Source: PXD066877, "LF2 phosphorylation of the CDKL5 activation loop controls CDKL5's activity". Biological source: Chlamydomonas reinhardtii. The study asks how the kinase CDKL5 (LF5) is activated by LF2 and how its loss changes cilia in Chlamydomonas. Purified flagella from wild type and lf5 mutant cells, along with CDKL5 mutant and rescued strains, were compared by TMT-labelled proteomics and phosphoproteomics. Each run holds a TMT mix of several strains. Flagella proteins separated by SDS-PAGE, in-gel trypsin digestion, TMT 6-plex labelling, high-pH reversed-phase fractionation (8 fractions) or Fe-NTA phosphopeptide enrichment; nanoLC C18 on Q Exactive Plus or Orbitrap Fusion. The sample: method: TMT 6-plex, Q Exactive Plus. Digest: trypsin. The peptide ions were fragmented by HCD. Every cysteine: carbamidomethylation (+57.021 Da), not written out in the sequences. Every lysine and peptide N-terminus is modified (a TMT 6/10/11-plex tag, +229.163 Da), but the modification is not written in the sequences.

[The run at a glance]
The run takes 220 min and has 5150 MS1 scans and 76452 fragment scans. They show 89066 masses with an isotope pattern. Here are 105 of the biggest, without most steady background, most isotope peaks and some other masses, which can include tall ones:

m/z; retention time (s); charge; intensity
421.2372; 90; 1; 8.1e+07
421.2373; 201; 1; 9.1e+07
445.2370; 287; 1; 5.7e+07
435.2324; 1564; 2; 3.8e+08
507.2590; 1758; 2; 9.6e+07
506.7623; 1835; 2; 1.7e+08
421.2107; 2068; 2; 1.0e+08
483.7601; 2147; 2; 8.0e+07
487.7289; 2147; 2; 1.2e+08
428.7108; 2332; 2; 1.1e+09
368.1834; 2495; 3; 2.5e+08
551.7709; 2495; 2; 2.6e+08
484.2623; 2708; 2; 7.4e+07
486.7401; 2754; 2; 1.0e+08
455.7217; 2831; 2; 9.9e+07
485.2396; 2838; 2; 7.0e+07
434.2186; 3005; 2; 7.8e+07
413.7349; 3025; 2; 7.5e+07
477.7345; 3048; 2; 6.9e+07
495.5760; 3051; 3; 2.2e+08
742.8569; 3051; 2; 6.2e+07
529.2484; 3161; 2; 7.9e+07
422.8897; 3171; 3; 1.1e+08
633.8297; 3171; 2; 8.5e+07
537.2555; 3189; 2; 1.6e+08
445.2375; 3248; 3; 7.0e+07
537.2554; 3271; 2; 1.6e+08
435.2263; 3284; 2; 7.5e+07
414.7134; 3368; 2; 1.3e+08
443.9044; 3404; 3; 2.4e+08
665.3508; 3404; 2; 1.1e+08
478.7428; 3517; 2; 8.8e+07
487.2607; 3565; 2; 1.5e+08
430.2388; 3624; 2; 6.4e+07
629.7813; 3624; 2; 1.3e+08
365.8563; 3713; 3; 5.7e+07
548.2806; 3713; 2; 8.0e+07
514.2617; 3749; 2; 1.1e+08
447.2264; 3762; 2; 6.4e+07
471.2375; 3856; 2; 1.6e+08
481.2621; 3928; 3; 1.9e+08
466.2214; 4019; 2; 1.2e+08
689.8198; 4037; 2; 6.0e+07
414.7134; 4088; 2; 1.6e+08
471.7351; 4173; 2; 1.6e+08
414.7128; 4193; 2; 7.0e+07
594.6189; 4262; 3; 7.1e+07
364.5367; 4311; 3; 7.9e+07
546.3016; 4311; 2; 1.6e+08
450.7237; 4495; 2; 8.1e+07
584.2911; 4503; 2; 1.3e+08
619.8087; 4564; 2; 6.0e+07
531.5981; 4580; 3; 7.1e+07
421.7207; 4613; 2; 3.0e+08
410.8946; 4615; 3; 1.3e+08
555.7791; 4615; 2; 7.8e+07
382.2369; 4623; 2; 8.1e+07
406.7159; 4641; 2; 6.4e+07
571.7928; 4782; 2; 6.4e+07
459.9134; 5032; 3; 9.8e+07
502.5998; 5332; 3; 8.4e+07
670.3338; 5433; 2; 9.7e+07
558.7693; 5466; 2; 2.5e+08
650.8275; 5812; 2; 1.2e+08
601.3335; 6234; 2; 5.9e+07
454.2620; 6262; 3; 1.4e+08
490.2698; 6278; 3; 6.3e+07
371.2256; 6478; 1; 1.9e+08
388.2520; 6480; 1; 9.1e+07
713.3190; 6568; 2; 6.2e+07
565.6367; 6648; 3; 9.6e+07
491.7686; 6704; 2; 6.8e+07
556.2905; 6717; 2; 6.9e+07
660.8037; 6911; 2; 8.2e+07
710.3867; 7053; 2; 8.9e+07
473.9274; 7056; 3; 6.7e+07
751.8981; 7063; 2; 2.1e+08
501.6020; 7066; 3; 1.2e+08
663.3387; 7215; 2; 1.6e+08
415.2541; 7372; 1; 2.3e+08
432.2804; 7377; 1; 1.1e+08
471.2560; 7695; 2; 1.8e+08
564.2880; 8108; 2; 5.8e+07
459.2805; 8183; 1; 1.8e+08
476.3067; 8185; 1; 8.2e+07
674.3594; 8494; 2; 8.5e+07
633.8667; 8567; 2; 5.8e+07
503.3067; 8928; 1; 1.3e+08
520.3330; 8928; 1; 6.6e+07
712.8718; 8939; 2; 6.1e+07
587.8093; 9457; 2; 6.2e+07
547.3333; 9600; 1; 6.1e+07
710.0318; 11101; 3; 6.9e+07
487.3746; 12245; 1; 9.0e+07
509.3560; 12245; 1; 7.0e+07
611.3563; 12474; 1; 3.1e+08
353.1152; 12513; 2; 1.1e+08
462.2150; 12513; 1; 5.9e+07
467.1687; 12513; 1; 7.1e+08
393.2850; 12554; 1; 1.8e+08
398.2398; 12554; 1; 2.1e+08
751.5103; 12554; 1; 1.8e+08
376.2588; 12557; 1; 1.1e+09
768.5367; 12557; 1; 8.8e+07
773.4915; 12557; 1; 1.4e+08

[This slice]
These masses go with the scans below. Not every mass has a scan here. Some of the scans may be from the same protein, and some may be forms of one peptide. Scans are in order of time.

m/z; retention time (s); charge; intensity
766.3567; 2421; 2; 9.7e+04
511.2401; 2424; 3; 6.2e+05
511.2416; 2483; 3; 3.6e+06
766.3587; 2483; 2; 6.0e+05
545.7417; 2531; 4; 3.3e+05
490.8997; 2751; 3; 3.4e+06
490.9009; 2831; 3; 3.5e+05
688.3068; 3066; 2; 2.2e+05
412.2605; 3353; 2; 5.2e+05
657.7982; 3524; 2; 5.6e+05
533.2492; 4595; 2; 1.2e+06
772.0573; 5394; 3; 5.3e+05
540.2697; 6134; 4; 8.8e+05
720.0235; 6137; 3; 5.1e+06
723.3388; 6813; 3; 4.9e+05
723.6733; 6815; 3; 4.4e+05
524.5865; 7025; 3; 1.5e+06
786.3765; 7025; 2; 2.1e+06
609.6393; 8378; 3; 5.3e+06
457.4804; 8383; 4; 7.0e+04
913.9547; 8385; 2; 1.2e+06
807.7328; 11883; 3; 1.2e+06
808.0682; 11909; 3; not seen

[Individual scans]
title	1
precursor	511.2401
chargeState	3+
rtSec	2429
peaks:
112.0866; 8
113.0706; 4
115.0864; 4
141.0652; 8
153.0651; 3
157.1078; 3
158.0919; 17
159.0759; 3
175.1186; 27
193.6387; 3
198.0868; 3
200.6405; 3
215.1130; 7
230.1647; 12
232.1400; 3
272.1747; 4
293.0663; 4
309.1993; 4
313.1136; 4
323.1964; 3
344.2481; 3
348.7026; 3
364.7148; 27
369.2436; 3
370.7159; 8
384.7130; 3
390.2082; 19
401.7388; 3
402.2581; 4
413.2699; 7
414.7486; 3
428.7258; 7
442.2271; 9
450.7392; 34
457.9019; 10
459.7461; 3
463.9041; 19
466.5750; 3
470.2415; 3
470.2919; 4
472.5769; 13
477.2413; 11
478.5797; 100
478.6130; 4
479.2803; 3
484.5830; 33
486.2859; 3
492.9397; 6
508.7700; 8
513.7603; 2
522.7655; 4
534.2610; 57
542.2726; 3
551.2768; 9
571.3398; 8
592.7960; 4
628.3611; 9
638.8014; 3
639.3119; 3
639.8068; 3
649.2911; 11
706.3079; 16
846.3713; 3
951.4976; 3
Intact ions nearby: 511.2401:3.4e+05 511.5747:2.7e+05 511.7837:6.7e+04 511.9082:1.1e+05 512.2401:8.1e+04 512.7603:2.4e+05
Labelled peaks: y1 +R 175.1186 | y2 +G 232.1400 | y4 +GT 390.2082 | y5 +S 477.2413 | y6 +G 534.2610 | y7 +D 649.2911 | y8 +G 706.3079 | b1^2 +R 193.6387 | b4^2 +TTG 323.1964 | y1-H2O 157.1078 | y1-NH3 158.0919 | y2-NH3 215.1130 | y10-H3PO4 846.3713 | b2-NH3 470.2919 | b3-NH3 571.3398 | b4-NH3 628.3611 | b5-H3PO4^2 364.7148 | b7-H3PO4^2 450.7392 | b9-H3PO4^2 522.7655 | b10-H3PO4^2 551.2768 | precursor-H3PO4^3 478.5797 | int. TG-H2O 141.0652 | int. TG 159.0759 | R-NH3 immonium 112.0866
Best hit: RTTGT(ph)GDGSGTGR
Match probability: 0.98
Not ruled out: none
Protein: Flagellar associated protein (CHLRE_03g144887v5, A0A2K3DV63)

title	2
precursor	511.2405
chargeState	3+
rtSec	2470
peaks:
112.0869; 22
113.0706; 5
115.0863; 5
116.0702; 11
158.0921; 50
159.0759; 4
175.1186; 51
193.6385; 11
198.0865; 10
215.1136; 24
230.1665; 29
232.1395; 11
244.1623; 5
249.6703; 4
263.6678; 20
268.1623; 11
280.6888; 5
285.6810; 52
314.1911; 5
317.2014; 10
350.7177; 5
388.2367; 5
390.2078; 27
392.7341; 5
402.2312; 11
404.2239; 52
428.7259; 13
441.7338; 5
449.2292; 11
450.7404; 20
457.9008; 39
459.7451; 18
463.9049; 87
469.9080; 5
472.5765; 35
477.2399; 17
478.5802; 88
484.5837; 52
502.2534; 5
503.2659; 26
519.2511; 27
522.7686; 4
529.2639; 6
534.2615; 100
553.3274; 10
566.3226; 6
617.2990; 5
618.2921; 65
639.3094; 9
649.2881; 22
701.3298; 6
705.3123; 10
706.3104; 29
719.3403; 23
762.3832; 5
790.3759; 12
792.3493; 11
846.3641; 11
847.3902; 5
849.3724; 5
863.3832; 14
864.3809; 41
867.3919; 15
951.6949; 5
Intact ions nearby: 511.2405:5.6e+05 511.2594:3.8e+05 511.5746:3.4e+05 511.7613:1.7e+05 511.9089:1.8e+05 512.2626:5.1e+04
Same precursor as scan 1. A modification may sit on another residue here, which would move the fragments between the two sites. Shared peaks include scan 1's b1^2, y1, y2, y4, y5, y6, y7 and y8.
Labelled peaks: y1 +R 175.1186 | y2 +G 232.1395 | y4 +GT 390.2078 | y5 +S 477.2399 | y6 +G 534.2615 | y7 +D 649.2881 | y8 +G 706.3104 | y10 +GT 864.3809 | b1^2 +R 193.6385 | b2^2 +T 244.1623 | y1-NH3 158.0921 | y2-NH3 215.1136 | y10-H2O 846.3641 | b3-H3PO4^2 285.6810 | b4-H3PO4^2 314.1911 | b7-H3PO4^2 450.7404 | b9-H3PO4^2 522.7686 | precursor-H3PO4^3 478.5802 | int. GT 159.0759 | R-NH3 immonium 112.0869
Best hit: RTT(ph)GTGDGSGTGR
Match probability: 0.85
Not ruled out: RT(ph)TGTGDGSGTGR [0.15]
These differ only in where the modification sits.
Protein: Flagellar associated protein (CHLRE_03g144887v5, A0A2K3DV63)
Apparently also in the isolation window: SADDTAGR/2 at m/z 511.26, with b2 388.2367 | y4 404.2239 | b3 503.2659 | y5 519.2511 | b4 618.2921 | y7 705.3123 | b5 719.3403 | b6 790.3759

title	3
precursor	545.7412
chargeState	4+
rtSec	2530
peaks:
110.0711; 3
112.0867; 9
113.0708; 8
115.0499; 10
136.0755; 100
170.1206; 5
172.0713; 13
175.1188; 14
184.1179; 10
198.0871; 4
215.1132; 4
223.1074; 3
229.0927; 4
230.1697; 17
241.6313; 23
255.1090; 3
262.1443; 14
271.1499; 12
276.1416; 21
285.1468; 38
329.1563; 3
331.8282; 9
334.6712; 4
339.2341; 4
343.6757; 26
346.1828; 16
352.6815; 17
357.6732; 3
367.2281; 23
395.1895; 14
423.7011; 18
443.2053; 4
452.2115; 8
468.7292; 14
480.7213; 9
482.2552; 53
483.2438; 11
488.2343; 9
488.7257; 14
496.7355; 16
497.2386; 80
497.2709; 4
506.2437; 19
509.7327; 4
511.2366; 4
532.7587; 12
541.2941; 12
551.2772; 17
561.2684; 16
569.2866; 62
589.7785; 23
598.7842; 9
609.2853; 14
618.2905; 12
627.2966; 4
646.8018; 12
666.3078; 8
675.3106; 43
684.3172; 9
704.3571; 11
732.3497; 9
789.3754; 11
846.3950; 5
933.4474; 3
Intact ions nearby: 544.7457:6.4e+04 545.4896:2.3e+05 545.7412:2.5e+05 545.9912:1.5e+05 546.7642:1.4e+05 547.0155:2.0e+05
Labelled peaks: y1 +R 175.1188 | y4 +GGG 346.1828 | y5 +H 483.2438 | b1 +H 367.2281 | b1^2 184.1179 | b2 +D 482.2552 | b2^2 241.6313 | b3 +S 569.2866 | b3^2 285.1468 | b4 +Y 732.3497 | b5 +G 789.3754 | b5^2 395.1895 | b6 +G 846.3950 | b6^2 423.7011 | b7^2 +G 452.2115 | b8^2 +G 480.7213 | y2-NH3 215.1132 | y3-H2O 271.1499 | y4-NH3 329.1563 | y7-H3PO4 609.2853 | y11-H3PO4^2 468.7292 | y12-H3PO4^2 497.2386 | y13-H3PO4^2 532.7587 | y14-H3PO4^2 561.2684 | y15-H3PO4^2 589.7785 | y16-H3PO4^2 618.2905 | y17-H3PO4^2 646.8018 | y18-H3PO4^2 675.3106 | b3-H2O 551.2772 | b3-H2O^2 276.1416 | b4-H2O^2 357.6732 | b7-H2O^2 443.2053 | a1 339.2341 | a3 541.2941 | a4 704.3571 | int. GG 115.0499 | int. GGG 172.0713 | int. GGGG 229.0927 | H immonium 110.0711 | R-NH3 immonium 112.0867 | Y immonium 136.0755 | whole tag 230.1697
Best hit: HDSYGGGGGAGGGGRGS(ph)HGGGR selected as M+1
Match probability: 0.99
Not ruled out: none
Protein: Flagellar associated protein (CHLRE_03g144887v5, A0A2K3DV63)

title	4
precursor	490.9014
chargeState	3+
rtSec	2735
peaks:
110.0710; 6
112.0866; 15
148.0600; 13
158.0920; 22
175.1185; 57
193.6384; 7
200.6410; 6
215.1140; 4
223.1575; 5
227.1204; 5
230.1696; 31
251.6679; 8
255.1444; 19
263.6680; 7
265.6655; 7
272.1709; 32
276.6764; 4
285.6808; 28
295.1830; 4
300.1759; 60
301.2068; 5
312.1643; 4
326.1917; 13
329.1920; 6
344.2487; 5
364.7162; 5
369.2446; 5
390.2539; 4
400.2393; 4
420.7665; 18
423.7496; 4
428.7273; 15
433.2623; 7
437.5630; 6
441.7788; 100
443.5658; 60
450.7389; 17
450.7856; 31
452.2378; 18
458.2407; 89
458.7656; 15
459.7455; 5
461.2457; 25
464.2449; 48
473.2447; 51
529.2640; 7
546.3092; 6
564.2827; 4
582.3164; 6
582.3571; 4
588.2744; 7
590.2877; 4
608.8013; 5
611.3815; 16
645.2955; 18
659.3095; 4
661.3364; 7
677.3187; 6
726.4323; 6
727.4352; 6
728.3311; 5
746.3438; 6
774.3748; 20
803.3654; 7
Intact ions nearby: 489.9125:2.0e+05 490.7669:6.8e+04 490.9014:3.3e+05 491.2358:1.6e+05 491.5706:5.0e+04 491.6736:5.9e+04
Labelled peaks: y1 +R 175.1185 | y2 +P 272.1709 | y3 +G 329.1920 | y5 +GS 473.2447 | y6 +D 588.2744 | y7 +G 645.2955 | y8 +T 746.3438 | y9 +G 803.3654 | b1^2 +R 193.6384 | y1-NH3 158.0920 | y2-NH3 255.1444 | y3-NH3 312.1643 | y8-H2O 728.3311 | b3-H3PO4^2 285.6808 | b5-H3PO4^2 364.7162 | b7-H3PO4^2 450.7389 | precursor-H3PO4^3 458.2407 | R-NH3 immonium 112.0866 | whole tag 230.1696
Best hit: RTT(ph)GTGDGSGPR
Match probability: 0.60
Not ruled out: RT(ph)TGTGDGSGPR [0.40]
These differ only in where the modification sits.
Protein: Flagellar associated protein (CHLRE_03g144887v5, A0A2K3DV63)

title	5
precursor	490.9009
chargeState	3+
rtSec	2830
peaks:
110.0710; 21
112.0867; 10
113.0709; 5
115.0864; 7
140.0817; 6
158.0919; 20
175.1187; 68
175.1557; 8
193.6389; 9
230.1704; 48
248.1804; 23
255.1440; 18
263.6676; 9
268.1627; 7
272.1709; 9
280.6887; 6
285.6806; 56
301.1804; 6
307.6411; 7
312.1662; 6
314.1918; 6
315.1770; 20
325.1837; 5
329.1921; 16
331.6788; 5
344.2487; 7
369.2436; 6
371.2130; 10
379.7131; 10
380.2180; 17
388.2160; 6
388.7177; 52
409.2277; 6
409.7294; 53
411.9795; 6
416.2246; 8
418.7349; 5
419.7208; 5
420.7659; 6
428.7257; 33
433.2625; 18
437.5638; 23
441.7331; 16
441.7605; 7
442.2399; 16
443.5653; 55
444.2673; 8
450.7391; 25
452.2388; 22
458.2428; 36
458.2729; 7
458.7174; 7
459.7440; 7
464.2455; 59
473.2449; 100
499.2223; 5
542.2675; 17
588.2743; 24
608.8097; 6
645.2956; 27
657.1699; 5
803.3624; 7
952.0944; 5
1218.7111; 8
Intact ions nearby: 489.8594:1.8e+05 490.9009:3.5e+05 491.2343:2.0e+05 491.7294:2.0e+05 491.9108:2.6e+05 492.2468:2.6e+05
Labelled peaks: y1 +R 175.1187 | y2 +P 272.1709 | y3 +G 329.1921 | y4 +S 416.2246 | y5 +G 473.2449 | y6 +D 588.2743 | y7 +G 645.2956 | y9 +GT 803.3624 | b1^2 +R 193.6389 | y1-NH3 158.0919 | y2-NH3 255.1440 | y3-NH3 312.1662 | b3-H3PO4^2 285.6806 | b4-H3PO4^2 314.1918 | b7-H3PO4^2 450.7391 | precursor-H3PO4^3 458.2428 | R-NH3 immonium 112.0867 | whole tag 230.1704
Best hit: RTT(ph)GTGDGSGPR
Match probability: 0.75
Not ruled out: RT(ph)TGTGDGSGPR [0.25]
These differ only in where the modification sits.
Protein: Flagellar associated protein (CHLRE_03g144887v5, A0A2K3DV63)

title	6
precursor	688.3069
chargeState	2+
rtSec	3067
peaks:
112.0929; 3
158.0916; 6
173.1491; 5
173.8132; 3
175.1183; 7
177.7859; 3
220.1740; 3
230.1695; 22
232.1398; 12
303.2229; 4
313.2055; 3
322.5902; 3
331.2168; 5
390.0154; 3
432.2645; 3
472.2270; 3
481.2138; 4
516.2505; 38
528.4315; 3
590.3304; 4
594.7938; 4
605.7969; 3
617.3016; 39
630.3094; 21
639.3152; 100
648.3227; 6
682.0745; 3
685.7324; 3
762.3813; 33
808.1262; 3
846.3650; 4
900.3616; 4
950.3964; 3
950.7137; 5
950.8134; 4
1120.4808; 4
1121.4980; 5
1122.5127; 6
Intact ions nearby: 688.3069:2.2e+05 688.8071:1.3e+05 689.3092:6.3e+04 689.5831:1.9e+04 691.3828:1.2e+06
Labelled peaks: y1 +R 175.1183 | y2 +G 232.1398 | b1 +T 331.2168 | b2 +T 432.2645 | b4 +GT 590.3304 | b6 +GD 762.3813 | y1-NH3 158.0916 | y6-H3PO4 516.2505 | y10-H3PO4 846.3650 | a1 303.2229 | precursor-H3PO4^2 639.3152 | whole tag 230.1695
Best hit: TTGTGDGS(ph)GTGR
Match probability: 0.90
Not ruled out: TTGTGDGSGT(ph)GR [0.10]
These differ only in where the modification sits.
Protein: Flagellar associated protein (CHLRE_03g144887v5, A0A2K3DV63)

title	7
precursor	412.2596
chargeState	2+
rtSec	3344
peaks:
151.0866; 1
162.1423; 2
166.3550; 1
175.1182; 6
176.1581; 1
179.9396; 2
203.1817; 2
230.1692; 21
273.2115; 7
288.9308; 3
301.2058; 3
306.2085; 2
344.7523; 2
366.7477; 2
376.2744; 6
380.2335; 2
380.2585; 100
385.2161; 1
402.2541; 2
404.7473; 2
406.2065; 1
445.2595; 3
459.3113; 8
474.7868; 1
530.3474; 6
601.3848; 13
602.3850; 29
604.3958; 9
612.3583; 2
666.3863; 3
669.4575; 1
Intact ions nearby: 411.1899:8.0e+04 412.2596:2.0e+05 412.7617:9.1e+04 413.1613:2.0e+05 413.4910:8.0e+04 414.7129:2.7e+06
Labelled peaks: no ion series assigned
Best hit: unidentified

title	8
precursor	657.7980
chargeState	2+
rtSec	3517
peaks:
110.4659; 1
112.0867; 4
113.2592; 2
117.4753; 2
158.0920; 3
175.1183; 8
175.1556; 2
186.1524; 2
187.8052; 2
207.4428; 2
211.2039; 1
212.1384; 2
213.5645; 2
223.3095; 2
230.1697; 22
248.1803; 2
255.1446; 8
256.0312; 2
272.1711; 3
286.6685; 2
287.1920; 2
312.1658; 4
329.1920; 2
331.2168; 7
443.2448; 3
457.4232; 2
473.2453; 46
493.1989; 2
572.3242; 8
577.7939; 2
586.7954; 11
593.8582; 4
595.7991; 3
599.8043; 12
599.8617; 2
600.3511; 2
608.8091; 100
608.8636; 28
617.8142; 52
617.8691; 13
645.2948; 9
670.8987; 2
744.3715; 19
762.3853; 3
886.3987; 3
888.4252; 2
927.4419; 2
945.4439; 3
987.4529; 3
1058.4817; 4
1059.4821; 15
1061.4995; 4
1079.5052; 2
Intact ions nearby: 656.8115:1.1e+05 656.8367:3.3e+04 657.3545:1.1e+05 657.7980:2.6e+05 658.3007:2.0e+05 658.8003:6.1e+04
Labelled peaks: y1 +R 175.1183 | y2 +P 272.1711 | y3 +G 329.1920 | y5 +GS 473.2453 | y7 +GD 645.2948 | b1 +T 331.2168 | y1-NH3 158.0920 | y2-NH3 255.1446 | y3-NH3 312.1658 | y10-H3PO4 886.3987 | b4-H3PO4 572.3242 | b6-H3PO4 744.3715 | b8-H3PO4 888.4252 | b9-H3PO4 945.4439 | precursor-H3PO4^2 608.8091 | R-NH3 immonium 112.0867 | whole tag 230.1697
Best hit: TTGT(ph)GDGSGPR
Match probability: 0.65
Not ruled out: TT(ph)GTGDGSGPR [0.30]
These differ only in where the modification sits.
Protein: Flagellar associated protein (CHLRE_03g144887v5, A0A2K3DV63)

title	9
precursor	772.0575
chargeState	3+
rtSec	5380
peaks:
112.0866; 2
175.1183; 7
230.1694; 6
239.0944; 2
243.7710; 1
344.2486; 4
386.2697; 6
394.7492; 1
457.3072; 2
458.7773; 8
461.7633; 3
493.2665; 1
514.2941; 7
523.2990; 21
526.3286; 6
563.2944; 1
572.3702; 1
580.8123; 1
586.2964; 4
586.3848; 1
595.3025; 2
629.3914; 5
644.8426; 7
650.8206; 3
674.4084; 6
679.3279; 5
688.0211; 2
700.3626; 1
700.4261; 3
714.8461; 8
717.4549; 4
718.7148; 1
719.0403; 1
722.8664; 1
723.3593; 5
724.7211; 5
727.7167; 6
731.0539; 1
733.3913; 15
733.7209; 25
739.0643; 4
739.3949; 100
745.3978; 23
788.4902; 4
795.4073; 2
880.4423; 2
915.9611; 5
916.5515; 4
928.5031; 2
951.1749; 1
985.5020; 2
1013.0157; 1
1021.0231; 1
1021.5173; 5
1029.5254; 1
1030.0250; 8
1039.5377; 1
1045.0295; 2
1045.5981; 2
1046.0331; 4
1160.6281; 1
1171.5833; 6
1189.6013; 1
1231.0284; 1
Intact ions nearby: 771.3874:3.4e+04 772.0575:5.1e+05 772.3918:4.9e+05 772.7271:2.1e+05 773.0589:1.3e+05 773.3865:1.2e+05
Labelled peaks: y1 +R 175.1183 | y5 717.4549 | y6 +A 788.4902 | y6^2 394.7492 | y8 +GA 916.5515 | y8^2 458.7773 | y9 +E 1045.5981 | y9^2 523.2990 | y10 +D 1160.6281 | y10^2 580.8123 | y12^2 +GA 644.8426 | y15^2 +TAE 795.4073 | b1 +R 386.2697 | b2 +A 457.3072 | y3-NH3 572.3702 | y4-NH3 629.3914 | y5-NH3 700.4261 | y9-H2O^2 514.2941 | y13-H2O^2 700.3626 | y17-H3PO4^2 880.4423 | y18-H3PO4^2 915.9611 | b3-H3PO4 526.3286 | b7-H3PO4 928.5031 | b8-H3PO4^2 493.2665 | b10-H3PO4 1171.5833 | b10-H3PO4^2 586.2964 | b11-H3PO4^2 650.8206 | b12-H3PO4^2 679.3279 | b13-H3PO4^2 714.8461 | precursor-H3PO4^3 739.3949 | R-NH3 immonium 112.0866 | whole tag 230.1694
Best hit: RAS(ph)TTAEGADEGAAAGGKR
Match probability: 0.70
Not ruled out: RAST(ph)TAEGADEGAAAGGKR [0.20]; RASTT(ph)AEGADEGAAAGGKR [0.05]
These differ only in where the modification sits.
Protein: Flagellar associated protein (CHLRE_03g144887v5, A0A2K3DV63)

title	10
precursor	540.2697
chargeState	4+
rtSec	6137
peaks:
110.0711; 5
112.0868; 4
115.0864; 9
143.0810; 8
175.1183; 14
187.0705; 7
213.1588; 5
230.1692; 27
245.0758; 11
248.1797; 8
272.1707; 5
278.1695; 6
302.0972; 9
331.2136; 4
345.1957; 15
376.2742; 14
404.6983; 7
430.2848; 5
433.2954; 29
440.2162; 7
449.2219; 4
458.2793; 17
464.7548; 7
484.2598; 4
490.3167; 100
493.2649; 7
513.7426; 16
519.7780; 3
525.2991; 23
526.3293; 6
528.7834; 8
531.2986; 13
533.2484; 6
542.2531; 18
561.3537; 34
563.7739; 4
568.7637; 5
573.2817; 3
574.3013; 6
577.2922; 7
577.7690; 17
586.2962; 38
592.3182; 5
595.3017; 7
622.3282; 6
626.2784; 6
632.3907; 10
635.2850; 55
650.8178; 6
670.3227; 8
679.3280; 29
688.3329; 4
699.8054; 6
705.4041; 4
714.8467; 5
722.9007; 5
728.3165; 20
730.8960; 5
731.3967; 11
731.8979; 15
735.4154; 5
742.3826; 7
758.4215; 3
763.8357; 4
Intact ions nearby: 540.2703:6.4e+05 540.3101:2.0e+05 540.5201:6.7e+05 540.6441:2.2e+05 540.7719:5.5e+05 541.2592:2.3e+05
Labelled peaks: y1 +K 376.2742 | y2 +G 433.2954 | y3 +G 490.3167 | y4 +A 561.3537 | y5 +A 632.3907 | b6^2 449.2219 | b7^2 +E 513.7426 | b8^2 +G 542.2531 | b9^2 +A 577.7690 | b10^2 +D 635.2850 | b11^2 +E 699.8054 | b12^2 +G 728.3165 | b13^2 +A 763.8357 | b3-H2O 526.3293 | b5-H2O^2 404.6983 | b6-H2O^2 440.2162 | b7-H3PO4^2 464.7548 | b8-H3PO4^2 493.2649 | b8-H2O^2 533.2484 | b9-H3PO4^2 528.7834 | b9-H2O^2 568.7637 | b10-H3PO4^2 586.2962 | b10-H2O^2 626.2784 | b11-H3PO4^2 650.8178 | b12-H3PO4^2 679.3280 | b13-H3PO4^2 714.8467 | int. AA-CO 115.0864 | int. AA 143.0810 | int. EG 187.0705 | int. DE 245.0758 | int. DEG 302.0972 | R-NH3 immonium 112.0868 | whole tag 230.1692
Best hit: RASTT(ph)AEGADEGAAAGGK
Match probability: 0.45
Not ruled out: RAS(ph)TTAEGADEGAAAGGK [0.30]; RAST(ph)TAEGADEGAAAGGK [0.25]
These differ only in where the modification sits.
Protein: Flagellar associated protein (CHLRE_03g144887v5, A0A2K3DV63)

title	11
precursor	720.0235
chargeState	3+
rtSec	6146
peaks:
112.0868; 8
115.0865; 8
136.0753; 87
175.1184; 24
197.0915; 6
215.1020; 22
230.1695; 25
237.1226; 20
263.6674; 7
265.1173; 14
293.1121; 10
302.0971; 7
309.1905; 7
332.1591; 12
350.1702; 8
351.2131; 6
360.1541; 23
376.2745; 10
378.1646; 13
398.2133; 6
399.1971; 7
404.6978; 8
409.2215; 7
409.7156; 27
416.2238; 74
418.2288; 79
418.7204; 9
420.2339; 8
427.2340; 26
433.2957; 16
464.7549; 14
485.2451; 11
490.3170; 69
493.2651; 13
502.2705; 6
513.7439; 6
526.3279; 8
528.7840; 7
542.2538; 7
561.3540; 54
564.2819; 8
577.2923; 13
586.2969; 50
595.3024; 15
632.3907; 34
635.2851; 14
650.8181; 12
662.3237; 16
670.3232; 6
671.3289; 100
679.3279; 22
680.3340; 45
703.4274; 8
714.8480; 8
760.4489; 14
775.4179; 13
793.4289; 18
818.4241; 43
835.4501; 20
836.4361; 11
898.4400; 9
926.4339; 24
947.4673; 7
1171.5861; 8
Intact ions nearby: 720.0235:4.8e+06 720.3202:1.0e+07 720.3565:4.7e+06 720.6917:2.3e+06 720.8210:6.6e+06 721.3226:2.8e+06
Labelled peaks: y1 +K 376.2745 | y2 +G 433.2957 | y3 +G 490.3170 | y4 +A 561.3540 | y5 +A 632.3907 | y6 +A 703.4274 | y7 +G 760.4489 | b7^2 513.7439 | b8^2 +G 542.2538 | b10^2 +AD 635.2851 | b3-H3PO4 526.3279 | b3-H3PO4^2 263.6674 | b5-H2O^2 404.6978 | b7-H3PO4^2 464.7549 | b8-H3PO4^2 493.2651 | b9-H3PO4^2 528.7840 | b10-H3PO4 1171.5861 | b10-H3PO4^2 586.2969 | b11-H3PO4^2 650.8181 | b12-H3PO4^2 679.3279 | b13-H3PO4^2 714.8480 | int. DEG 302.0971 | R-NH3 immonium 112.0868 | whole tag 230.1695
Best hit: RAS(ph)TTAEGADEGAAAGGK
Match probability: 0.80
Not ruled out: RASTT(ph)AEGADEGAAAGGK [0.10]; RAST(ph)TAEGADEGAAAGGK [0.05]
These differ only in where the modification sits.
Protein: Flagellar associated protein (CHLRE_03g144887v5, A0A2K3DV63)

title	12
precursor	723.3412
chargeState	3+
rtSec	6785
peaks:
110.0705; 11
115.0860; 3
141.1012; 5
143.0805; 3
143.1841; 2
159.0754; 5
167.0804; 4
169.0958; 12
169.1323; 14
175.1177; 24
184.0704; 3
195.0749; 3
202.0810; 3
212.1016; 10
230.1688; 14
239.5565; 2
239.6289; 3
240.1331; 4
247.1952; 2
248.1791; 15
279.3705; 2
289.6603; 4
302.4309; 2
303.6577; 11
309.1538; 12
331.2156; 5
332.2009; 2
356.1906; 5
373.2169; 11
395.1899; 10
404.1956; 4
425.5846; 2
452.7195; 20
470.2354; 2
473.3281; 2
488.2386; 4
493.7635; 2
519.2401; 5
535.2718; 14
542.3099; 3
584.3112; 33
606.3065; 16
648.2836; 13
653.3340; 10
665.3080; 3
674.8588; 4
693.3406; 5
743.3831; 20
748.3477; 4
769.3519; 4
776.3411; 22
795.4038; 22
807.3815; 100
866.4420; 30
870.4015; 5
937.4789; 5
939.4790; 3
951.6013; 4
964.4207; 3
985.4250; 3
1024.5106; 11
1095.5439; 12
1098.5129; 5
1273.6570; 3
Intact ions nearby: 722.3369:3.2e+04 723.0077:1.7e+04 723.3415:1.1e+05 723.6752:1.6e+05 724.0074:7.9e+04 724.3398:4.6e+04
Labelled peaks: y1 +R 175.1177 | y3 +PT 373.2169 | y5 +PN 584.3112 | y9 964.4207 | b1 +T 331.2156 | b3 +M(ox)G 535.2718 | b4 +A 606.3065 | b5 +S 693.3406 | b6 +N 807.3815 | y3-NH3 356.1906 | y4-NH3 470.2354 | y6-H3PO4 653.3340 | y8-H3PO4 795.4038 | y9-H3PO4 866.4420 | y10-H3PO4 937.4789 | y11-H3PO4 1024.5106 | y12-H3PO4 1095.5439 | y19-H3PO4^2 870.4015 | b4-CH4SO 542.3099 | b6-CH4SO 743.3831 | int. AA-CO 115.0860 | int. PA-CO 141.1012 | int. AA 143.0805 | int. AS 159.0754 | int. PA 169.0958 | int. SN-H2O 184.0704 | int. SN 202.0810 | int. NP 212.1016 | int. PAA 240.1331 | int. PNP 309.1538 | whole tag 230.1688
Best hit: TM(ox)GASNPAASAAAAS(ph)PNPTR
Match probability: 0.99
Not ruled out: none
Protein: Flagellar associated protein (CHLRE_03g144887v5, A0A2K3DV63)

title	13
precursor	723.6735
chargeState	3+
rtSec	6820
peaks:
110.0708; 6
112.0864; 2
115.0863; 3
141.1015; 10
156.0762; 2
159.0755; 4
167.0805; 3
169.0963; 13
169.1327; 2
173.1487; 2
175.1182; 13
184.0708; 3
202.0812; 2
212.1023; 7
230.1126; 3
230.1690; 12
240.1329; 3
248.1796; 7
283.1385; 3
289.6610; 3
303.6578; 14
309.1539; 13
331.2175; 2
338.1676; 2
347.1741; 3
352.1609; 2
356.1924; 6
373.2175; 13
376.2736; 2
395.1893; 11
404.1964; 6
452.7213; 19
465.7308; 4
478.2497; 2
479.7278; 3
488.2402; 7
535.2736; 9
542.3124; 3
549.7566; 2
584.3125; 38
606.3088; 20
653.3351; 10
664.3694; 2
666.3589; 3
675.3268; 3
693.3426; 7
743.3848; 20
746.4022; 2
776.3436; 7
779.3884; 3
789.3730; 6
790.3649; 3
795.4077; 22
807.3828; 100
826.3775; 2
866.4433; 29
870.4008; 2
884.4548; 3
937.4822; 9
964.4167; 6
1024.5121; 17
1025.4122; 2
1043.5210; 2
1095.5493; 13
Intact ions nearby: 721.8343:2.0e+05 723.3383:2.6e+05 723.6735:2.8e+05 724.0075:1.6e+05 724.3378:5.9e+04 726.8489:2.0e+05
Labelled peaks: y1 +R 175.1182 | y3 +PT 373.2175 | y5 +PN 584.3125 | y9 964.4167 | b1 +T 331.2175 | b2 +M(ox) 478.2497 | b3 +G 535.2736 | b4 +A 606.3088 | b5 +S 693.3426 | b6 +N 807.3828 | y3-NH3 356.1924 | y6-H3PO4 653.3351 | y8-H3PO4 795.4077 | y9-H3PO4 866.4433 | y10-H3PO4 937.4822 | y11-H3PO4 1024.5121 | y12-H3PO4 1095.5493 | y19-H3PO4^2 870.4008 | b4-CH4SO 542.3124 | b5-H2O 675.3268 | b6-CH4SO 743.3848 | b6-H2O 789.3730 | a6 779.3884 | int. PA-CO 141.1015 | int. AS 159.0755 | int. PA 169.0963 | int. SN-H2O 184.0708 | int. SN 202.0812 | int. NP 212.1023 | int. AAS 230.1126 | int. PAA 240.1329 | int. NPA 283.1385 | int. PNP 309.1539 | R-NH3 immonium 112.0864 | whole tag 230.1690
Best hit: TM(ox)GASNPAASAAAAS(ph)PNPTR selected as M+1
Match probability: 0.99
Not ruled out: none
Protein: Flagellar associated protein (CHLRE_03g144887v5, A0A2K3DV63)

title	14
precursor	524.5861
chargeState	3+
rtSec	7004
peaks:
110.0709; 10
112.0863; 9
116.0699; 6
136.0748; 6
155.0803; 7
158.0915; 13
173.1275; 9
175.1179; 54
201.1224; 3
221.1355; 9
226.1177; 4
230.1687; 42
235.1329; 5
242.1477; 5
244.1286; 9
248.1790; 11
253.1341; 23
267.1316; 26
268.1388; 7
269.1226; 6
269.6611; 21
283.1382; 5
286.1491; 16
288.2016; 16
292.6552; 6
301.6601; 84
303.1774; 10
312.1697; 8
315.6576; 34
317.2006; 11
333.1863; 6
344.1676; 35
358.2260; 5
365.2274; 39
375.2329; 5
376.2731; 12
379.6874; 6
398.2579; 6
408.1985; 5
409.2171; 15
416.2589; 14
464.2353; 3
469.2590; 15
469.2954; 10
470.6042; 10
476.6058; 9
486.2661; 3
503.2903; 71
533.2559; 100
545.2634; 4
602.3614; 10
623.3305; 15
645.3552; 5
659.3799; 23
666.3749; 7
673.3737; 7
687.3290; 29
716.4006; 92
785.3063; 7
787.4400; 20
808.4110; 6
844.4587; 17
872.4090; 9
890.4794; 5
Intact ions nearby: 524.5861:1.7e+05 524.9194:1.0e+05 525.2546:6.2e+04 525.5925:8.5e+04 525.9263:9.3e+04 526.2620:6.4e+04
Labelled peaks: y1 +R 175.1179 | y2 +Q 303.1774 | y3 +L 416.2589 | y4 +S 503.2903 | y5 +V 602.3614 | y6 +G 659.3799 | y7 +G 716.4006 | y8 +A 787.4400 | y9 +G 844.4587 | b1 +S 317.2006 | b2 +M(ox) 464.2353 | b5 +S(ph)PG 785.3063 | y1-NH3 158.0915 | y2-NH3 286.1491 | y4-NH3 486.2661 | b3-H3PO4 533.2559 | b5-H3PO4 687.3290 | b8-H3PO4 872.4090 | int. PG 155.0803 | int. SL-CO 173.1275 | int. SL 201.1224 | int. PGA 226.1177 | int. LQ 242.1477 | int. GVS 244.1286 | int. PGAG 283.1382 | R-NH3 immonium 112.0863 | whole tag 230.1687
Best hit: SM(ox)S(ph)PGAGGVSLQR
Match probability: 0.98
Not ruled out: none
Protein: Flagellar associated protein (CHLRE_03g144887v5, A0A2K3DV63)

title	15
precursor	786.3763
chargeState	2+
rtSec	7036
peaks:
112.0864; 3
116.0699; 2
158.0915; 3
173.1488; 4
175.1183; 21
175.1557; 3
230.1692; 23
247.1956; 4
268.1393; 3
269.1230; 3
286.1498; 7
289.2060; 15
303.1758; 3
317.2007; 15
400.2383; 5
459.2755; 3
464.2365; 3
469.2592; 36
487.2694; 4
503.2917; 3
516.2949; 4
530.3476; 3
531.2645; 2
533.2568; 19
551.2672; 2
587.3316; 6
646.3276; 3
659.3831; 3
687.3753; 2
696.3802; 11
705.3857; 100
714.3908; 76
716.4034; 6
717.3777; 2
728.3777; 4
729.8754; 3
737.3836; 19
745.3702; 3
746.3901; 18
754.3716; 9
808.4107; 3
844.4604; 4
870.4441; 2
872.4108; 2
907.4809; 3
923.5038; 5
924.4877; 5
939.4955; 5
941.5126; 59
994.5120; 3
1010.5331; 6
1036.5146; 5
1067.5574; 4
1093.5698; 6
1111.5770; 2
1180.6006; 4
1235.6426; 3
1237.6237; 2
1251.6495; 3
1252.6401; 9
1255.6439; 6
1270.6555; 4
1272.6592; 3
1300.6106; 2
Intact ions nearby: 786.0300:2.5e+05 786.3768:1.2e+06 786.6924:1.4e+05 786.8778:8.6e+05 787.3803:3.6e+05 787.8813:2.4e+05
Same neutral mass as scan 14, at another charge. Shared peaks include that scan's b1, b2, y1, y2, y4, y6, y7 and y9.
Labelled peaks: y1 +R 175.1183 | y2 +Q 303.1758 | y4 +SL 503.2917 | y6 +GV 659.3831 | y7 +G 716.4034 | y9 +GA 844.4604 | y10 +P 941.5126 | b1 +S 317.2007 | b2 +M(ox) 464.2365 | y1-NH3 158.0915 | y2-NH3 286.1498 | y10-H2O 923.5038 | y10-NH3 924.4877 | y11-H3PO4 1010.5331 | b2-CH4SO 400.2383 | b3-H3PO4 533.2568 | b8-H3PO4 872.4108 | a1 289.2060 | precursor-H3PO4^2 737.3836 | precursor-CH4SO^2 754.3716 | R-NH3 immonium 112.0864 | whole tag 230.1692
Best hit: SM(ox)S(ph)PGAGGVSLQR
Match probability: 0.99
Not ruled out: none
Protein: Flagellar associated protein (CHLRE_03g144887v5, A0A2K3DV63)

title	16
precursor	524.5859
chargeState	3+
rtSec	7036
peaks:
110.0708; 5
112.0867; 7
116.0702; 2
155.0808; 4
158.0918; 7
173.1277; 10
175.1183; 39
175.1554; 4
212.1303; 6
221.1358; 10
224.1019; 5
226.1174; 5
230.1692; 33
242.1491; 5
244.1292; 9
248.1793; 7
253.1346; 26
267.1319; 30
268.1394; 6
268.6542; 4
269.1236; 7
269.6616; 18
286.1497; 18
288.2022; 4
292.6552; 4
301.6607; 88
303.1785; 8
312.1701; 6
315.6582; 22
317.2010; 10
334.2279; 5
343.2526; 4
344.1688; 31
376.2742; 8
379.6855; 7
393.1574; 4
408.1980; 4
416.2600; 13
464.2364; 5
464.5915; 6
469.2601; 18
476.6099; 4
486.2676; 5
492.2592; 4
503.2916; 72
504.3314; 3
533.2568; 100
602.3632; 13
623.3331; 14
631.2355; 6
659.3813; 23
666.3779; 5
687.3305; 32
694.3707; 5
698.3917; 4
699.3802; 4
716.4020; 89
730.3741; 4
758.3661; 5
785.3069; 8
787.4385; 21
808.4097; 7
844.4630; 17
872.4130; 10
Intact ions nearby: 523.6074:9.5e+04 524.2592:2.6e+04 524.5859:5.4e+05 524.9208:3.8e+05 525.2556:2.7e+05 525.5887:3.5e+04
The same precursor as scan 14. Recurring here: scan 14's y2, y3, y4, y5, y6, y7, y8 and y9.
Labelled peaks: y1 +R 175.1183 | y2 +Q 303.1785 | y3 +L 416.2600 | y4 +S 503.2916 | y5 +V 602.3632 | y6 +G 659.3813 | y7 +G 716.4020 | y8 +A 787.4385 | y9 +G 844.4630 | b1 +S 317.2010 | b2 +M(ox) 464.2364 | b3 +S(ph) 631.2355 | b5 +PG 785.3069 | y1-NH3 158.0918 | y2-NH3 286.1497 | y4-NH3 486.2676 | y7-H2O 698.3917 | y7-NH3 699.3802 | b3-H3PO4 533.2568 | b5-H3PO4 687.3305 | b6-H3PO4 758.3661 | b8-H3PO4 872.4130 | int. PG 155.0808 | int. PGA 226.1174 | int. LQ 242.1491 | int. GVS 244.1292 | R-NH3 immonium 112.0867 | whole tag 230.1692
Best hit: SM(ox)S(ph)PGAGGVSLQR
Match probability: 0.99
Not ruled out: none
Protein: Flagellar associated protein (CHLRE_03g144887v5, A0A2K3DV63)

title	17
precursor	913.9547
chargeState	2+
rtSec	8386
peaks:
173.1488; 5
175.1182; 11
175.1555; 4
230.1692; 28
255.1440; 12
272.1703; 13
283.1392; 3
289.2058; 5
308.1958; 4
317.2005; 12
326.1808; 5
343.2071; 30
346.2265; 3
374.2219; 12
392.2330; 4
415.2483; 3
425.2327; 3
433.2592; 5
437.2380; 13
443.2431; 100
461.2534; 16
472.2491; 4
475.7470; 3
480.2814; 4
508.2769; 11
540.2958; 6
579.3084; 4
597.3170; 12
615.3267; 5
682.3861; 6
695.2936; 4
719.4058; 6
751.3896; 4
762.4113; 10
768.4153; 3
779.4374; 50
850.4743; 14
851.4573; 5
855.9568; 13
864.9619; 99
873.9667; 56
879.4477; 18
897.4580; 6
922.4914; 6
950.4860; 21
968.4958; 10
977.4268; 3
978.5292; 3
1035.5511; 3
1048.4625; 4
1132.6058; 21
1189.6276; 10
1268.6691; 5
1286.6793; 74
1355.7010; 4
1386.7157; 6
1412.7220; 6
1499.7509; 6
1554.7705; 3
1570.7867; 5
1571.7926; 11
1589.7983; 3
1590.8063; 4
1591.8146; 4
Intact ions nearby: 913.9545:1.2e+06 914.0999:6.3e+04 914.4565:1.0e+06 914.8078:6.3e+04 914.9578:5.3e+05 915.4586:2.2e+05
Labelled peaks: y1 +R 175.1182 | y2 +P 272.1703 | y3 +A 343.2071 | y4 +E 472.2491 | y6 +PL 682.3861 | y7 +P 779.4374 | y8 +A 850.4743 | y9 +Q 978.5292 | y10 +G 1035.5511 | y11 +P 1132.6058 | y12 +G 1189.6276 | y13 +P 1286.6793 | b1 +S 317.2005 | b2 +G 374.2219 | b5 +S(ph)PG 695.2936 | b8 +PGQ 977.4268 | b9 +A 1048.4625 | y2-NH3 255.1440 | y3-NH3 326.1808 | y7-NH3 762.4113 | y13-H2O 1268.6691 | y14-H3PO4 1355.7010 | y15-H3PO4 1412.7220 | b3-H3PO4 443.2431 | b4-H3PO4 540.2958 | b5-H3PO4 597.3170 | b7-H3PO4 751.3896 | b8-H3PO4 879.4477 | b9-H3PO4 950.4860 | b13-H3PO4 1386.7157 | a1 289.2058 | a2 346.2265 | precursor-H3PO4^2 864.9619 | int. PGQ 283.1392 | int. PPL 308.1958 | int. PPLE 437.2380 | int. PPLEA 508.2769 | whole tag 230.1692
Best hit: SGS(ph)PGPGQAPPLEAPR
Match probability: 0.99
Not ruled out: none
Protein: Flagellar associated protein (CHLRE_03g144887v5, A0A2K3DV63)

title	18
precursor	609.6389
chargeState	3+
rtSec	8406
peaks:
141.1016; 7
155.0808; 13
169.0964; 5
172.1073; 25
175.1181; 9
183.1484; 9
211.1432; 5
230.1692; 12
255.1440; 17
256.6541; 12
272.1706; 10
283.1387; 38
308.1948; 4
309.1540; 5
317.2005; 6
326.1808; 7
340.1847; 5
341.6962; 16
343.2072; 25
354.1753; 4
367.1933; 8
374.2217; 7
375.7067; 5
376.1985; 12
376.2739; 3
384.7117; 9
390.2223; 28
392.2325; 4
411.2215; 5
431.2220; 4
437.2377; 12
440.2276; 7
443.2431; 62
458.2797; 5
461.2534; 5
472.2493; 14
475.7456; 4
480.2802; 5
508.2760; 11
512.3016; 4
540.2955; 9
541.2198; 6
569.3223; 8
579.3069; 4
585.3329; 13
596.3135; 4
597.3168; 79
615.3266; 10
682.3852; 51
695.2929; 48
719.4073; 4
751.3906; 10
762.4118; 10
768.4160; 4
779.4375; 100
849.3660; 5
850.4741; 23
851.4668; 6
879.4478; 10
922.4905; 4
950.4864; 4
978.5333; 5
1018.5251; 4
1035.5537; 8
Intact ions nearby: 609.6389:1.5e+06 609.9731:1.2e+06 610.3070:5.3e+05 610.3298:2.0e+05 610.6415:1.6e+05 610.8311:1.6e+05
Same neutral mass as scan 17, at another charge and at about the same time. The peaks in common include that scan's y2, y3, y4, y6, y7, y8, y9 and y10.
Labelled peaks: y1 +R 175.1181 | y2 +P 272.1706 | y3 +A 343.2072 | y3^2 172.1073 | y4 +E 472.2493 | y5 +L 585.3329 | y6 +P 682.3852 | y6^2 341.6962 | y7 +P 779.4375 | y7^2 390.2223 | y8 +A 850.4741 | y9 +Q 978.5333 | y10 +G 1035.5537 | b1 +S 317.2005 | b2 +G 374.2217 | b3 +S(ph) 541.2198 | b5 +PG 695.2929 | b7 +PG 849.3660 | y2-NH3 255.1440 | y3-NH3 326.1808 | y7-NH3 762.4118 | y10-NH3 1018.5251 | b3-H3PO4 443.2431 | b4-H3PO4 540.2955 | b5-H3PO4 597.3168 | b7-H3PO4 751.3906 | b8-H3PO4 879.4478 | b9-H3PO4 950.4864 | int. AP-CO 141.1016 | int. PG 155.0808 | int. AP 169.0964 | int. PL-CO 183.1484 | int. PL 211.1432 | int. PGQ 283.1387 | int. PPL 308.1948 | int. PGPG 309.1540 | int. PLE 340.1847 | int. PGQA 354.1753 | int. PLEA 411.2215 | int. PPLE 437.2377 | int. PPLEA 508.2760 | whole tag 230.1692
Best hit: SGS(ph)PGPGQAPPLEAPR
Match probability: 0.99
Not ruled out: none
Protein: Flagellar associated protein (CHLRE_03g144887v5, A0A2K3DV63)

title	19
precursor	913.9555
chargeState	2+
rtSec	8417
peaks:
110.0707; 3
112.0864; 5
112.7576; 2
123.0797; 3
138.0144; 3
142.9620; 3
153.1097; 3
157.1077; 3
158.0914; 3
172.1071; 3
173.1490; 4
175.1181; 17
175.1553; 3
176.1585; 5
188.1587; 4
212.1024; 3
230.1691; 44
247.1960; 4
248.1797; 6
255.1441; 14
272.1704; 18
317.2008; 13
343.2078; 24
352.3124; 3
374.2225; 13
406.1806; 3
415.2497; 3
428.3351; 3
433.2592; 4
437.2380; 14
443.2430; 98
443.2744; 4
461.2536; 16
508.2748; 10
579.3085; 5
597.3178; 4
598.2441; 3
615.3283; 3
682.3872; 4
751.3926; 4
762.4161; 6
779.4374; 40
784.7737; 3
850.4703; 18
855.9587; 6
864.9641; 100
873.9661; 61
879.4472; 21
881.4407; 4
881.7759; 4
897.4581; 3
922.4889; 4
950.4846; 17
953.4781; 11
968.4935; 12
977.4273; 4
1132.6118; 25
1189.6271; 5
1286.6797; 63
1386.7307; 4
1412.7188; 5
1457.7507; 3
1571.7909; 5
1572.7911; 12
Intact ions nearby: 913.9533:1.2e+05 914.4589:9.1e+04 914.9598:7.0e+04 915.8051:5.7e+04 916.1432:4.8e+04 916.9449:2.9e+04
The same neutral mass as scan 18, in a different charge state and at about the same time. Shared peaks include scan 18's b1, b2, y1, y2, y3, y6, y7 and y8.
Labelled peaks: y1 +R 175.1181 | y2 +P 272.1704 | y3 +A 343.2078 | y6 +PLE 682.3872 | y7 +P 779.4374 | y8 +A 850.4703 | y11 +PGQ 1132.6118 | y12 +G 1189.6271 | y13 +P 1286.6797 | b1 +S 317.2008 | b2 +G 374.2225 | b8 977.4273 | y1-H2O 157.1077 | y1-NH3 158.0914 | y2-NH3 255.1441 | y7-NH3 762.4161 | y15-H3PO4 1412.7188 | b3-H3PO4 443.2430 | b5-H3PO4 597.3178 | b7-H3PO4 751.3926 | b8-H3PO4 879.4472 | b9-H3PO4 950.4846 | b14-H3PO4 1457.7507 | precursor-H3PO4^2 864.9641 | int. GPG 212.1024 | int. PPLE 437.2380 | int. PPLEA 508.2748 | R-NH3 immonium 112.0864 | whole tag 230.1691
Best hit: SGS(ph)PGPGQAPPLEAPR
Match probability: 0.99
Not ruled out: none
Protein: Flagellar associated protein (CHLRE_03g144887v5, A0A2K3DV63)

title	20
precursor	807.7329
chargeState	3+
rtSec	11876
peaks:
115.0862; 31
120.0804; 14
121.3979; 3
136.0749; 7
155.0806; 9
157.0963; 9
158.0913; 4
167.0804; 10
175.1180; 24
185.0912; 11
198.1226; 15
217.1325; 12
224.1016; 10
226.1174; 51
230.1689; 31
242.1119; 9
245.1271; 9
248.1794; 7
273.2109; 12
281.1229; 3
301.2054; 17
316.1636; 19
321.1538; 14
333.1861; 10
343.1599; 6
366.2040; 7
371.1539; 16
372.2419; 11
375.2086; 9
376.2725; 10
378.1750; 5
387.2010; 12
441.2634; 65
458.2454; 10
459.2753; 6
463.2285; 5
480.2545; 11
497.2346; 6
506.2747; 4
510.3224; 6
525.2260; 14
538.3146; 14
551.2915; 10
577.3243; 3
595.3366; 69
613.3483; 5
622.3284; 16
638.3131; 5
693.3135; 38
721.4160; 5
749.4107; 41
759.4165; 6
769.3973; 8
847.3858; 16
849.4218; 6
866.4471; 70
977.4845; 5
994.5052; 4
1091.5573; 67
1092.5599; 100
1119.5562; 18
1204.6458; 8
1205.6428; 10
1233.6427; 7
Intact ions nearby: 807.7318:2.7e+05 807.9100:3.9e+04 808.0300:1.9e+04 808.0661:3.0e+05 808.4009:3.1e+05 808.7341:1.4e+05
Labelled peaks: y1 +R 175.1180 | y3 +GT 333.1861 | y4 +F 480.2545 | y5 +A 551.2915 | y6 +A 622.3284 | y7 +F 769.3973 | y8 +P 866.4471 | y9 +Q 994.5052 | y10 +P 1091.5573 | y11 +L 1204.6458 | b1 +A 301.2054 | b2 +A 372.2419 | b5 +S(ph)PG 693.3135 | b7 +PG 847.3858 | y1-NH3 158.0913 | y3-NH3 316.1636 | y4-NH3 463.2285 | y8-NH3 849.4218 | y9-NH3 977.4845 | b3-H3PO4 441.2634 | b4-H3PO4 538.3146 | b5-H3PO4 595.3366 | b7-H3PO4 749.4107 | b11-H3PO4 1119.5562 | a1 273.2109 | int. PG 155.0806 | int. PS-CO 157.0963 | int. PS-H2O 167.0804 | int. PS 185.0912 | int. PQ-CO 198.1226 | int. PF-CO 217.1325 | int. GPS-H2O 224.1016 | int. PQ 226.1174 | int. GPS 242.1119 | int. PF 245.1271 | int. PSGE 371.1539 | int. PFAA 387.2010 | int. PGPSGE 525.2260 | F immonium 120.0804 | whole tag 230.1689 | y11 iso1 1205.6428
Best hit: AAS(ph)PGPGPSGELPQPFAAFGTR
Match probability: 0.99
Not ruled out: none
Protein: Flagellar associated protein (CHLRE_03g144887v5, A0A2K3DV63)

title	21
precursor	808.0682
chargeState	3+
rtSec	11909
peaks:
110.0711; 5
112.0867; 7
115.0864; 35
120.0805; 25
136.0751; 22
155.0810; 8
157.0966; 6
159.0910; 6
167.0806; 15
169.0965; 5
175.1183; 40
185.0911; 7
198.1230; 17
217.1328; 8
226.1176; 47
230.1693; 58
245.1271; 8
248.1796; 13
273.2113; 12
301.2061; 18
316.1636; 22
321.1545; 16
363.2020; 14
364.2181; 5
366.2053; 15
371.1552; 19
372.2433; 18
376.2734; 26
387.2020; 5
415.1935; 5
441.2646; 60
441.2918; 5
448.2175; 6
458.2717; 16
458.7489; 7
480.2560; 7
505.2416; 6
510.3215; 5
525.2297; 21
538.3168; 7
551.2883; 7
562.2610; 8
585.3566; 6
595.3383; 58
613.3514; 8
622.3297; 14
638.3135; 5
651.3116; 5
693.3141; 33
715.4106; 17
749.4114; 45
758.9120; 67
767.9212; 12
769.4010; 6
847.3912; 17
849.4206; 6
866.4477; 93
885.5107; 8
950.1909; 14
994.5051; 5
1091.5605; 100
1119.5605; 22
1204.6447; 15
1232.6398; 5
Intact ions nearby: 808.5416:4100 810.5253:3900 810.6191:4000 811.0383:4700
Labelled peaks: y1 +R 175.1183 | y4 +FGT 480.2560 | y5 +A 551.2883 | y6 +A 622.3297 | y7 +F 769.4010 | y8 +P 866.4477 | y9 +Q 994.5051 | y10 +P 1091.5605 | y11 +L 1204.6447 | b1 +A 301.2061 | b2 +A 372.2433 | b5 +S(ph)PG 693.3141 | b7 +PG 847.3912 | y3-NH3 316.1636 | y8-NH3 849.4206 | b3-H3PO4 441.2646 | b4-H3PO4 538.3168 | b5-H3PO4 595.3383 | b7-H3PO4 749.4114 | b11-H3PO4 1119.5605 | b12-H3PO4 1232.6398 | a1 273.2113 | int. PG 155.0810 | int. PS-CO 157.0966 | int. PS-H2O 167.0806 | int. PS 185.0911 | int. PQ-CO 198.1230 | int. PF-CO 217.1328 | int. PQ 226.1176 | int. PF 245.1271 | int. PSGE 371.1552 | int. PFAA 387.2020 | int. PGPSGE 525.2297 | R-NH3 immonium 112.0867 | F immonium 120.0805 | whole tag 230.1693
Best hit: AAS(ph)PGPGPSGELPQPFAAFGTR selected as M+1
Match probability: 0.99
Not ruled out: none
Protein: Flagellar associated protein (CHLRE_03g144887v5, A0A2K3DV63)

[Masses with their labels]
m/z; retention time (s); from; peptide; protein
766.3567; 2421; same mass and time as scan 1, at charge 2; RTTGT(ph)GDGSGTGR; Flagellar associated protein (A0A2K3DV63)
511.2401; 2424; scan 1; RTTGT(ph)GDGSGTGR; Flagellar associated protein (A0A2K3DV63)
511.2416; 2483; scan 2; RTT(ph)GTGDGSGTGR (site uncertain); Flagellar associated protein (A0A2K3DV63)
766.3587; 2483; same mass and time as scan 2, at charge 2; RTT(ph)GTGDGSGTGR (site uncertain); Flagellar associated protein (A0A2K3DV63)
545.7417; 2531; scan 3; HDSYGGGGGAGGGGRGS(ph)HGGGR selected as M+1; Flagellar associated protein (A0A2K3DV63)
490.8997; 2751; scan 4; RTT(ph)GTGDGSGPR (site uncertain); Flagellar associated protein (A0A2K3DV63)
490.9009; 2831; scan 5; RTT(ph)GTGDGSGPR (site uncertain); Flagellar associated protein (A0A2K3DV63)
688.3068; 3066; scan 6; TTGTGDGS(ph)GTGR (site uncertain); Flagellar associated protein (A0A2K3DV63)
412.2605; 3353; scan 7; unassigned; -
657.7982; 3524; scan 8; TTGT(ph)GDGSGPR (site uncertain); Flagellar associated protein (A0A2K3DV63)
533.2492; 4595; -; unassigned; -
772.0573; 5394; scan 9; RAS(ph)TTAEGADEGAAAGGKR (site uncertain); Flagellar associated protein (A0A2K3DV63)
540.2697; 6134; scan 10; RASTT(ph)AEGADEGAAAGGK (site uncertain); Flagellar associated protein (A0A2K3DV63)
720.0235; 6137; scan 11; RAS(ph)TTAEGADEGAAAGGK (site uncertain); Flagellar associated protein (A0A2K3DV63)
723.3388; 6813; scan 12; TM(ox)GASNPAASAAAAS(ph)PNPTR; Flagellar associated protein (A0A2K3DV63)
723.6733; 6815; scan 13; TM(ox)GASNPAASAAAAS(ph)PNPTR selected as M+1; Flagellar associated protein (A0A2K3DV63)
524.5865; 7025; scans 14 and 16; SM(ox)S(ph)PGAGGVSLQR; Flagellar associated protein (A0A2K3DV63)
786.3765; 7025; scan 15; SM(ox)S(ph)PGAGGVSLQR; Flagellar associated protein (A0A2K3DV63)
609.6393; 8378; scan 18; SGS(ph)PGPGQAPPLEAPR; Flagellar associated protein (A0A2K3DV63)
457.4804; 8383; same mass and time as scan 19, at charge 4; SGS(ph)PGPGQAPPLEAPR; Flagellar associated protein (A0A2K3DV63)
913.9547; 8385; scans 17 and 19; SGS(ph)PGPGQAPPLEAPR; Flagellar associated protein (A0A2K3DV63)
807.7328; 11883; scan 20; AAS(ph)PGPGPSGELPQPFAAFGTR; Flagellar associated protein (A0A2K3DV63)
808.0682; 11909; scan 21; AAS(ph)PGPGPSGELPQPFAAFGTR selected as M+1; Flagellar associated protein (A0A2K3DV63)

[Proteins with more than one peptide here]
- Scans 1, 2, 3, 4, 5, 6, 8, 9, 10, 11, 12, 13, 14, 15, 16, 17, 18, 19, 20 and 21: 11 peptides of Flagellar associated protein (CHLRE_03g144887v5, A0A2K3DV63). These scans cover residues 1349-1383, 2474-2514, 2681-2700 and 2722-2762 of its 2974 residues.